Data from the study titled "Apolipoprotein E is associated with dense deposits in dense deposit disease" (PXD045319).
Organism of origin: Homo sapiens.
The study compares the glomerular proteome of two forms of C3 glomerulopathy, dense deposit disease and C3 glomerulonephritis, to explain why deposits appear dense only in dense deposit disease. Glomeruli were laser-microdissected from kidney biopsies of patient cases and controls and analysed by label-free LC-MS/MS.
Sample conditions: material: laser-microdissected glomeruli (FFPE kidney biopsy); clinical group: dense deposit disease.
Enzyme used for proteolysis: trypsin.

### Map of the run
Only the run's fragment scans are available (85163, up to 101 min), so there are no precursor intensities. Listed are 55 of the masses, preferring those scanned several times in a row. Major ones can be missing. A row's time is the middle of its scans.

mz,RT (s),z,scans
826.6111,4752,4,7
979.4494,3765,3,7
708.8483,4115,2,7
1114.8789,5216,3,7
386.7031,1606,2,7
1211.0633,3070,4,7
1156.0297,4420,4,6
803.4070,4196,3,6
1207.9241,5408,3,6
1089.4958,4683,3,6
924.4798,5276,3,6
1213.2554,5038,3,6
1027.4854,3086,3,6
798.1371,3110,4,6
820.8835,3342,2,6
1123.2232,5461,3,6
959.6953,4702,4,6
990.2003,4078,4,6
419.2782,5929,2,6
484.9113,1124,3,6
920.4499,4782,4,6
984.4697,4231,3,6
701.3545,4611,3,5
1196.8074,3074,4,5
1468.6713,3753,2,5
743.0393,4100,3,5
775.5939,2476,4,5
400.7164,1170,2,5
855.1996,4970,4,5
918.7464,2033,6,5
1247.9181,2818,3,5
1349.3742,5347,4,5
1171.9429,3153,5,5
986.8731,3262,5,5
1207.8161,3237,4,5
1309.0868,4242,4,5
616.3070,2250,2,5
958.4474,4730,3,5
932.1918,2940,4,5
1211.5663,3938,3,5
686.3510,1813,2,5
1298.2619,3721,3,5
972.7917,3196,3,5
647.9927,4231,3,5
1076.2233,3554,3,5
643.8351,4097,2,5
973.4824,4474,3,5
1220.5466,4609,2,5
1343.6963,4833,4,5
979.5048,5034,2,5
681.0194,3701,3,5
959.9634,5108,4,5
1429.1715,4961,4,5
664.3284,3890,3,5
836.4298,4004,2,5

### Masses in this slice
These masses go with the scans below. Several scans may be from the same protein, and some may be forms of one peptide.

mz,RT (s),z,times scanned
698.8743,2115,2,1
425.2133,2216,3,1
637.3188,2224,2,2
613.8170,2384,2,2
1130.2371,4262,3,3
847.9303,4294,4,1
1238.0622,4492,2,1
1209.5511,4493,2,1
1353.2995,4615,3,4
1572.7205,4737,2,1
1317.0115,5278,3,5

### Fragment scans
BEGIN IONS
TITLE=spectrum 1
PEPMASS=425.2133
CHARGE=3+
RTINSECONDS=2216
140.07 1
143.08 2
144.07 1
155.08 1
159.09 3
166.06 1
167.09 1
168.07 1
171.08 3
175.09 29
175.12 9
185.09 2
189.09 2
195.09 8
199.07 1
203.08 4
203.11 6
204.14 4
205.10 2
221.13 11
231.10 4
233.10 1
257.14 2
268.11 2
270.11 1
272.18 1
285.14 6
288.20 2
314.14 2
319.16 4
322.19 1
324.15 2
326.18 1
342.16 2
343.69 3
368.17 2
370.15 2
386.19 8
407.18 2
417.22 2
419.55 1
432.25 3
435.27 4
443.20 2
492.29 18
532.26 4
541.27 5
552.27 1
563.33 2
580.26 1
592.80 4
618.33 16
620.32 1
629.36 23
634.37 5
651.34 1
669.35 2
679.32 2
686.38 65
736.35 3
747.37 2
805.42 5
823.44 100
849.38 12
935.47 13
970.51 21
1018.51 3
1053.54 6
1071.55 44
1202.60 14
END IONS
Annotated peaks:
175.12,y1+
288.20,y2+
435.27,y3+
492.29,y4+
629.36,y5+
686.38,y6+
343.69,y6++
823.44,y7+
970.51,y8+
1071.55,y9+
1202.60,y10+
203.08,b2+
669.35,y6-NH3+
1053.54,y9-H2O+
592.80,y10-H2O++
314.14,b6-H2O++
175.09,a2+
167.09,internal HG-CO
195.09,internal HG
205.10,internal MT-CO
233.10,internal MT
257.14,internal FH-CO
285.14,internal FH
342.16,internal FHG
368.17,internal TFH-H2O
386.19,internal TFH
443.20,internal TFHG
Rank 1: AMTFHGHGFLR - almost certain
Source protein: Laminin subunit alpha-5 (LAMA5, O15230)
Apparently also in the isolation window: TEWLDGK, charge 2, m/z 424.71; its peaks: y2+ 204.14, b2+ 231.10, y3+ 319.16, y4+ 432.25, y5+ 618.33, y6+ 747.37

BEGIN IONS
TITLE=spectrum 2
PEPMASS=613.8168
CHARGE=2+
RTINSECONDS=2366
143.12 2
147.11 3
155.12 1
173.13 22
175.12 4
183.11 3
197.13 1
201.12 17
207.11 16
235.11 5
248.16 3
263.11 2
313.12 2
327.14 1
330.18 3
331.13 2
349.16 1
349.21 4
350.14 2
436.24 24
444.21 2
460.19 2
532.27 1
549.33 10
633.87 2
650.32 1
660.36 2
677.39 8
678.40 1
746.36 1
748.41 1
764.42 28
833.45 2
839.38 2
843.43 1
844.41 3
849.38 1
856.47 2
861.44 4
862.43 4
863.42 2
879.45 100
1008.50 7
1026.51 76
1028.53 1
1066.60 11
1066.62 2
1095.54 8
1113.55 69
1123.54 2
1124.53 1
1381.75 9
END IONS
Annotated peaks:
147.11,y1+
248.16,y2+
349.21,y3+
436.24,y4+
549.33,y5+
677.39,y6+
764.42,y7+
879.45,y8+
1026.51,y9+
1113.55,y10+
201.12,b2+
660.36,y6-NH3+
861.44,y8-H2O+
1008.50,y9-H2O+
1095.54,y10-H2O+
183.11,b2-H2O+
330.18,b3-H2O+
173.13,a2+
207.11,internal SF-CO
235.11,internal SF
263.11,internal FD
313.12,internal DSQ-H2O
331.13,internal DSQ
350.14,internal SFD
444.21,internal DSQI
Rank 1: ISFDSQISTTK - almost certain
Source protein: Laminin subunit alpha-5 (LAMA5, O15230)

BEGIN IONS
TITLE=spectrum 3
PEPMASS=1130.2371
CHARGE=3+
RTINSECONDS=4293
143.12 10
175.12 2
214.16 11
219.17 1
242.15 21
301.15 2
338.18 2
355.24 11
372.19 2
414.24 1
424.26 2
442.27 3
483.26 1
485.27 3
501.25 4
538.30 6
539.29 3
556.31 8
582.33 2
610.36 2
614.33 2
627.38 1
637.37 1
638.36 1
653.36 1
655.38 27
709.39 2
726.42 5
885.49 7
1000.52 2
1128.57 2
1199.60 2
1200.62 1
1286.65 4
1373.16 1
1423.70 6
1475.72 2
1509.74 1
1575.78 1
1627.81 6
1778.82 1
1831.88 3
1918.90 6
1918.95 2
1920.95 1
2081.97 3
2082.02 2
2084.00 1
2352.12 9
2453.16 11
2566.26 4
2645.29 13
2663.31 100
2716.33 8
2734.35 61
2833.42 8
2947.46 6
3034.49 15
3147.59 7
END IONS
Annotated peaks:
175.12,y1+
338.18,y2+
501.25,y3+
614.33,y4+
885.49,y7+
1000.52,y8+
1128.57,y9+
1286.65,y11+
1423.70,y12+
1627.81,y14+
1831.88,y16+
2081.97,y18+
2352.12,y21+
2453.16,y22+
2566.26,y23+
2663.31,y24+
2734.35,y25+
2833.42,y26+
2947.46,y27+
3034.49,y28+
3147.59,y29+
242.15,b2+
355.24,b3+
442.27,b4+
556.31,b5+
655.38,b6+
726.42,b7+
2716.33,y25-H2O+
424.26,b4-H2O+
538.30,b5-H2O+
637.37,b6-H2O+
638.36,b6-NH3+
709.39,b7-NH3+
2645.29,b26-NH3+
143.12,a1+
214.16,a2+
627.38,a6+
301.15,internal SNV
372.19,internal SNVA
414.24,internal LSNV
483.26,internal PLTGN
582.33,internal PLTGNV
Rank 1: [Carbamidomethyl]-LALSNVAPLTGNVYSGFGFHSAQDSALLYYR - more likely than not
Source protein: Laminin subunit alpha-5 (LAMA5, O15230), if the peptide is right

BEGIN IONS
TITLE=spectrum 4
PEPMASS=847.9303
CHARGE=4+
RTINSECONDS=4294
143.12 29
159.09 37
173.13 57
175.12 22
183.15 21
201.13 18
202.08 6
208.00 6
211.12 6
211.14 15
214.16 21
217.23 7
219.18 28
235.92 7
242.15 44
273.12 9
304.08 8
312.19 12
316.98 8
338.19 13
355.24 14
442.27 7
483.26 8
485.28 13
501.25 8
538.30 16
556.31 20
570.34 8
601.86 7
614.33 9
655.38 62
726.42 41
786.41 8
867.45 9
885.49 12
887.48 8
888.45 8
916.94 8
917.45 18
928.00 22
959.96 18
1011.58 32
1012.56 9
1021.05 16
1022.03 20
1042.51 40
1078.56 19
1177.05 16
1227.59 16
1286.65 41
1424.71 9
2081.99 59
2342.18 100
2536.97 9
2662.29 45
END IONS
Annotated peaks:
175.12,y1+
338.19,y2+
501.25,y3+
614.33,y4+
885.49,y7+
1286.65,y11+
959.96,y17++
2081.99,y18+
888.45,y24+++
242.15,b2+
355.24,b3+
442.27,b4+
556.31,b5+
655.38,b6+
726.42,b7+
2662.29,b26+
538.30,b5-H2O+
143.12,a1+
214.16,a2+
173.13,internal LS-CO
183.15,internal PL-CO
201.13,internal LS
202.08,internal SN
211.14,internal PL
273.12,internal TGN
312.19,internal PLT
483.26,internal PLTGN
Rank 1: [Carbamidomethyl]-LALSNVAPLTGNVYSGFGFHSAQDSALLYYR - more likely than not
Source protein: Laminin subunit alpha-5 (LAMA5, O15230), if the peptide is right

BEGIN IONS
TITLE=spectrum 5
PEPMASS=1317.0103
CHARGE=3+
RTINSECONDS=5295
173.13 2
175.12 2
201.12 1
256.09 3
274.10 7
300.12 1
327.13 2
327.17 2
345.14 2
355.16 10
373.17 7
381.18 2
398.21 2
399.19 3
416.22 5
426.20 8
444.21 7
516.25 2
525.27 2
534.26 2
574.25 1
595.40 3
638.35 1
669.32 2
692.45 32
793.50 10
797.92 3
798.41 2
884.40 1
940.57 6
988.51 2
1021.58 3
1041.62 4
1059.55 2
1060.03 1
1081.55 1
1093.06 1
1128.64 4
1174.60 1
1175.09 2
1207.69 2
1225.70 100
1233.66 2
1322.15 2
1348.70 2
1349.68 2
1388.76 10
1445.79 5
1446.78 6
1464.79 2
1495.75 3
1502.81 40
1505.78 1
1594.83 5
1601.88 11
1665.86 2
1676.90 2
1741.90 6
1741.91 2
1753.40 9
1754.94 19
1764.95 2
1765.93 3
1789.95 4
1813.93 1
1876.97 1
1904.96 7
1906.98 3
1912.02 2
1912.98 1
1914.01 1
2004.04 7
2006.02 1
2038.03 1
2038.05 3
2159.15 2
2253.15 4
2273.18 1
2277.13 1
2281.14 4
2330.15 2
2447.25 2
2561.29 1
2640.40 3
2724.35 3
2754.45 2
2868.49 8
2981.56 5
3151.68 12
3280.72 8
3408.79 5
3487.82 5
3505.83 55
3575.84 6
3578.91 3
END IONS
Annotated peaks:
175.12,y1+
595.40,y5+
692.45,y6+
793.50,y7+
940.57,y8+
1041.62,y9+
1128.64,y10+
1225.70,y11+
1388.76,y12+
1445.79,y13+
1502.81,y14+
1601.88,y15+
1764.95,y16+
1912.02,y17+
2273.18,y20+
2754.45,y24+
2868.49,y25+
2981.56,y26+
3151.68,y28+
3280.72,y29+
3408.79,y31+
3505.83,y32+
1753.40,y32++
274.10,b3+
373.17,b4+
444.21,b5+
669.32,b8+
1081.55,b12+
1464.79,b15+
2038.03,b20+
1093.06,b21++
1174.60,b22++
2447.25,b23+
2561.29,b25+
2724.35,b26+
1207.69,y11-H2O+
3487.82,y32-H2O+
256.09,b3-H2O+
355.16,b4-H2O+
426.20,b5-H2O+
1446.78,b15-H2O+
2330.15,b22-H2O+
416.22,a5+
173.13,internal TV-CO
201.12,internal TV
525.27,internal PGAEGL
534.26,internal PSTFT
574.25,internal PDDFV
Rank 1: GDTVAPGAEGLLNLRPDDFVFYVGGYPSTFTPPPLLR - almost certain
Source protein: Laminin subunit alpha-5 (LAMA5, O15230)

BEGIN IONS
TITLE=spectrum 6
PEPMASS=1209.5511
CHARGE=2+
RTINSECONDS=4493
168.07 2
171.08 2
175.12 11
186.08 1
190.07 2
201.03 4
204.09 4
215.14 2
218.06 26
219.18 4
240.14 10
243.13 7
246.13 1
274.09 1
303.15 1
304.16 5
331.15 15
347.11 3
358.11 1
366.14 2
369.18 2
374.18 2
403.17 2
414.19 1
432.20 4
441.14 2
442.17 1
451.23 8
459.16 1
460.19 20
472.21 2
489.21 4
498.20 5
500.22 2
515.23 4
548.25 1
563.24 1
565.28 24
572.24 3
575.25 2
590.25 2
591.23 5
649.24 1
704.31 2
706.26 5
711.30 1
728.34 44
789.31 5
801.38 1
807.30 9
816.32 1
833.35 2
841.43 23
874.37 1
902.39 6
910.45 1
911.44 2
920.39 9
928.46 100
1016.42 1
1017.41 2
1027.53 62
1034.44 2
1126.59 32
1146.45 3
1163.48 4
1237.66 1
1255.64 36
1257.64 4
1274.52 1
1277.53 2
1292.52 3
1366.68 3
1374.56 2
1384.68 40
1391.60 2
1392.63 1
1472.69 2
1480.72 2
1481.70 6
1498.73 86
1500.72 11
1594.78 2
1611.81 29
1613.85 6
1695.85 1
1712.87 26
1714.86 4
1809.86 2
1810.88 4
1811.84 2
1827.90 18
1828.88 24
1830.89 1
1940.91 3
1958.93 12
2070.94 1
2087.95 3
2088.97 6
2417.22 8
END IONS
Annotated peaks:
175.12,y1+
304.16,y2+
451.23,y3+
565.28,y4+
728.34,y5+
841.43,y6+
928.46,y7+
1027.53,y8+
1126.59,y9+
1255.64,y10+
1384.68,y11+
1498.73,y12+
1611.81,y13+
1712.87,y14+
1827.90,y15+
1958.93,y16+
218.06,b2+
331.15,b3+
460.19,b4+
591.23,b5+
706.26,b6+
807.30,b7+
920.39,b8+
1034.44,b9+
1163.48,b10+
1292.52,b11+
548.25,y4-NH3+
910.45,y7-H2O+
911.44,y7-NH3+
1366.68,y11-H2O+
1480.72,y12-H2O+
1481.70,y12-NH3+
1594.78,y13-NH3+
1940.91,y16-H2O+
2070.94,y17-NH3+
442.17,b4-H2O+
902.39,b8-H2O+
1016.42,b9-H2O+
1017.41,b9-NH3+
1146.45,b10-NH3+
1374.56,b12-NH3+
190.07,a2+
303.15,a3+
215.14,internal TL
243.13,internal IE
374.18,internal IEM
403.17,internal C[Carbamidomethyl]IE
472.21,internal NEEV
489.21,internal IEMD
Rank 1: GC[Carbamidomethyl]IEMDTLNEEVVSLYNFER - almost certain
Source protein: Laminin subunit alpha-5 (LAMA5, O15230)

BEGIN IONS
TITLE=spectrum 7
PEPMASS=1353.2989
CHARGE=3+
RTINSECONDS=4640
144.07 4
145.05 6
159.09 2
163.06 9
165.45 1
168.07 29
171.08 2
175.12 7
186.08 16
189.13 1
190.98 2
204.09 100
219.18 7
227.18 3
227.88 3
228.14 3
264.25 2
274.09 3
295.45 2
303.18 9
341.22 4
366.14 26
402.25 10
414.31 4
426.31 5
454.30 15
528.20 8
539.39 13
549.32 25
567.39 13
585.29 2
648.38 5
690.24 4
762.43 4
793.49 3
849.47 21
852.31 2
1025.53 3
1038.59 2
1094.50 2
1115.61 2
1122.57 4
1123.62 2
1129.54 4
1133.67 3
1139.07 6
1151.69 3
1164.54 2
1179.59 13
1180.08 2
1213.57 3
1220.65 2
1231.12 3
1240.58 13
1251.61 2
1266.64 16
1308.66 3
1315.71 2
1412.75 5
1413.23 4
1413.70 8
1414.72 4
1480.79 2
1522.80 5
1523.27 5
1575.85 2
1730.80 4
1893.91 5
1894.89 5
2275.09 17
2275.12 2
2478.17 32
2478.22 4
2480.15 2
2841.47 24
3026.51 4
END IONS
Annotated peaks:
175.12,y1+
303.18,y2+
402.25,y3+
549.32,y4+
648.38,y5+
762.43,y6+
849.47,y7+
1122.57,y9+
1179.59,y10+
1266.64,y11+
1413.70,y12+
2275.09,y20+
1251.61,y23++
227.18,b2+
454.30,b5+
567.39,b6+
793.49,b8+
1038.59,b11+
1151.69,b12+
1575.85,b15+
1129.54,y20-NH3++
1133.67,b12-H2O+
2275.12,b22-H2O+
426.31,a5+
539.39,a6+
144.07,ox HexNAc fragment
168.07,ox HexNAc-2H2O
186.08,ox HexNAc-H2O
204.09,ox HexNAc
366.14,ox HexHexNAc
528.20,ox Hex2HexNAc
1522.80,Y1++
2841.47,Y0+
228.14,internal VQ
341.22,internal LLGG
585.29,internal PESGTI
Rank 1: LLLGGLPESGTIYN[Glycan:HexNAc2Hex5]FSGC[Carbamidomethyl]ISNVFVQR - highly likely
Source protein: Laminin subunit alpha-5 (LAMA5, O15230)

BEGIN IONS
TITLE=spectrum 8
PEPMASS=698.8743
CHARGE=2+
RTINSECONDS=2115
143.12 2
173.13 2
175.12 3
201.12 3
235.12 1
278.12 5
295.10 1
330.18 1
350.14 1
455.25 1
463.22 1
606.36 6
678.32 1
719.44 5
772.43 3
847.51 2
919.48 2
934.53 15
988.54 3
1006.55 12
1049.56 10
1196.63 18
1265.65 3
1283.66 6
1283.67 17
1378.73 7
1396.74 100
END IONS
Relative to scan 2, this peptide measures about 170.12 Da heavier. The peaks in common include scan 2's b2+. Moved by the same mass: that scan's y4+ to 606.36 (y5+ here), y5+ to 719.44 (y6+ here), y6+ to 847.51 (y7+ here), y7+ to 934.53 (y8+ here), y8+ to 1049.56 (y9+ here).
Annotated peaks:
175.12,y1+
606.36,y5+
719.44,y6+
847.51,y7+
934.53,y8+
1049.56,y9+
1196.63,y10+
1283.66,y11+
201.12,b2+
463.22,b4+
678.32,b6+
1265.65,y11-H2O+
330.18,b3-H2O+
173.13,a2+
1396.74,precursor+
350.14,internal SFD
Rank 1: ISFDSQISTTK[Methyl]R - highly likely
Source protein: Laminin subunit alpha-5 (LAMA5, O15230)

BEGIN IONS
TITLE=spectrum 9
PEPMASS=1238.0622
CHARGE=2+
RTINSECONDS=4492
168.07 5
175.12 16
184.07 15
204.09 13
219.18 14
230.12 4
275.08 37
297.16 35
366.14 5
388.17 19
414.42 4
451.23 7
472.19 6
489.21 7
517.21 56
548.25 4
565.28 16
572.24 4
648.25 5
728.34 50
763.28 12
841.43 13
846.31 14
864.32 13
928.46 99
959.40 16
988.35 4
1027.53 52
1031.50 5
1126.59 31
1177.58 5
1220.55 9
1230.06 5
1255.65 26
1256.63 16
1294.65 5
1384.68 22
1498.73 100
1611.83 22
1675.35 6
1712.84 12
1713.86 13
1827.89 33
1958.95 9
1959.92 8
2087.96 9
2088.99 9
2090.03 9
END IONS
Compared with scan 6, this peptide measures about 57.02 Da heavier. The peaks in common include that scan's y9+, y10+, y11+, y12+, y13+, y14+, y15+ and y16+. Shifted by that mass: scan 6's b2+ to 275.08, b3+ to 388.17, b4+ to 517.21, b5+ to 648.25, b6+ to 763.28.
Annotated peaks:
175.12,y1+
451.23,y3+
565.28,y4+
728.34,y5+
841.43,y6+
928.46,y7+
1027.53,y8+
1126.59,y9+
1255.65,y10+
1384.68,y11+
1498.73,y12+
1611.83,y13+
1712.84,y14+
1827.89,y15+
1958.95,y16+
2087.96,y17+
275.08,b2+
388.17,b3+
517.21,b4+
648.25,b5+
763.28,b6+
864.32,b7+
548.25,y4-NH3+
846.31,b7-H2O+
959.40,b8-H2O+
489.21,a4+
Rank 1: [Carbamidomethyl]-GC[Carbamidomethyl]IEMDTLNEEVVSLYNFER - highly likely
Source protein: Laminin subunit alpha-5 (LAMA5, O15230)

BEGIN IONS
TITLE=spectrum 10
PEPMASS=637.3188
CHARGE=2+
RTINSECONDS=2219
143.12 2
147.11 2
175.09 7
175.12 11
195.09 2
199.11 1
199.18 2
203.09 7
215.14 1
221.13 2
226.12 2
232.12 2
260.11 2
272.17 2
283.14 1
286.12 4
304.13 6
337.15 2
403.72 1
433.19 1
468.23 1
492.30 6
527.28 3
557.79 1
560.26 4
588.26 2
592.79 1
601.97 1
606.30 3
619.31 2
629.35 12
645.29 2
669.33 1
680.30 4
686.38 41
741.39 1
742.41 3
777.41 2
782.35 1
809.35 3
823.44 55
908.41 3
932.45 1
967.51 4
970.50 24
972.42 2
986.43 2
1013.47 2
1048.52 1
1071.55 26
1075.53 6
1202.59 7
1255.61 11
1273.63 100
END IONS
The same neutral mass as scan 1, at another charge and at about the same time. The peaks in common include scan 1's y1+, y4+, y5+, y6+, y7+, y8+, y9+ and y10+.
Annotated peaks:
175.12,y1+
492.30,y4+
629.35,y5+
686.38,y6+
823.44,y7+
970.50,y8+
1071.55,y9+
1202.59,y10+
203.09,b2+
304.13,b3+
588.26,b5+
645.29,b6+
782.35,b7+
986.43,b9+
527.28,y9-H2O++
592.79,y10-H2O++
286.12,b3-H2O+
433.19,b4-H2O+
175.09,a2+
560.26,a5+
1273.63,precursor+
195.09,internal HG
Rank 1: AMTFHGHGFLR - almost certain
Source protein: Laminin subunit alpha-5 (LAMA5, O15230)

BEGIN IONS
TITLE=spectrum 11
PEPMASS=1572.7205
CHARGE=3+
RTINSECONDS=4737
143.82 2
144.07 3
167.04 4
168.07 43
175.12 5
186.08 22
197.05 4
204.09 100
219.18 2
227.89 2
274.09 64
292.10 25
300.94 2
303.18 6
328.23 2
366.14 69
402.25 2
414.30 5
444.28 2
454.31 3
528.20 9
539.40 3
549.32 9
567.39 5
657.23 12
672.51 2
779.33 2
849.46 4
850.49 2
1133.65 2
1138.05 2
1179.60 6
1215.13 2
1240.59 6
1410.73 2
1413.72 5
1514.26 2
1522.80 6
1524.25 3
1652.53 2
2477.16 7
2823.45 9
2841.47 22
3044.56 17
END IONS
Annotated peaks:
175.12,y1+
303.18,y2+
402.25,y3+
549.32,y4+
849.46,y7+
1179.60,y10+
1413.72,y12+
1138.05,y20++
454.31,b5+
567.39,b6+
1133.65,b12-H2O+
539.40,a6+
144.07,ox HexNAc fragment
168.07,ox HexNAc-2H2O
186.08,ox HexNAc-H2O
204.09,ox HexNAc
274.09,ox NeuAc-H2O
292.10,ox NeuAc
366.14,ox HexHexNAc
528.20,ox Hex2HexNAc
657.23,ox HexHexNAcNeuAc
1522.80,Y1++
2841.47,Y0+
3044.56,Y1+
Rank 1: LLLGGLPESGTIYN[Glycan:HexNAc3Hex6NeuAc1]FSGC[Carbamidomethyl]ISNVFVQR via the M+2 peak - highly likely
Source protein: Laminin subunit alpha-5 (LAMA5, O15230)

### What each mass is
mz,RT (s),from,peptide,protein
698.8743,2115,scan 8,ISFDSQISTTK[Methyl]R,LAMA5
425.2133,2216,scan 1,AMTFHGHGFLR,LAMA5
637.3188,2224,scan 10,AMTFHGHGFLR,LAMA5
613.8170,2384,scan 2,ISFDSQISTTK,LAMA5
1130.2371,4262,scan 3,[Carbamidomethyl]-LALSNVAPLTGNVYSGFGFHSAQDSALLYYR (uncertain),"LAMA5, if the peptide is right"
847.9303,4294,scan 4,[Carbamidomethyl]-LALSNVAPLTGNVYSGFGFHSAQDSALLYYR (uncertain),"LAMA5, if the peptide is right"
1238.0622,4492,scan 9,[Carbamidomethyl]-GC[Carbamidomethyl]IEMDTLNEEVVSLYNFER,LAMA5
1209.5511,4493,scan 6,GC[Carbamidomethyl]IEMDTLNEEVVSLYNFER,LAMA5
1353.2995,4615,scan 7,LLLGGLPESGTIYN[Glycan:HexNAc2Hex5]FSGC[Carbamidomethyl]ISNVFVQR,LAMA5
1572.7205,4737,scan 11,LLLGGLPESGTIYN[Glycan:HexNAc3Hex6NeuAc1]FSGC[Carbamidomethyl]ISNVFVQR via the M+2 peak,LAMA5
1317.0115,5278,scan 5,GDTVAPGAEGLLNLRPDDFVFYVGGYPSTFTPPPLLR,LAMA5

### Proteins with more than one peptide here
- Scans 1, 2, 5, 6, 7, 8, 9, 10 and 11: 6 peptides of Laminin subunit alpha-5 (LAMA5, O15230). These scans cover residues 2856-2892, 2898-2917, 2954-2965, 3124-3134 and 3244-3269 of its 3695 residues. Scans 3 and 4 may belong here too.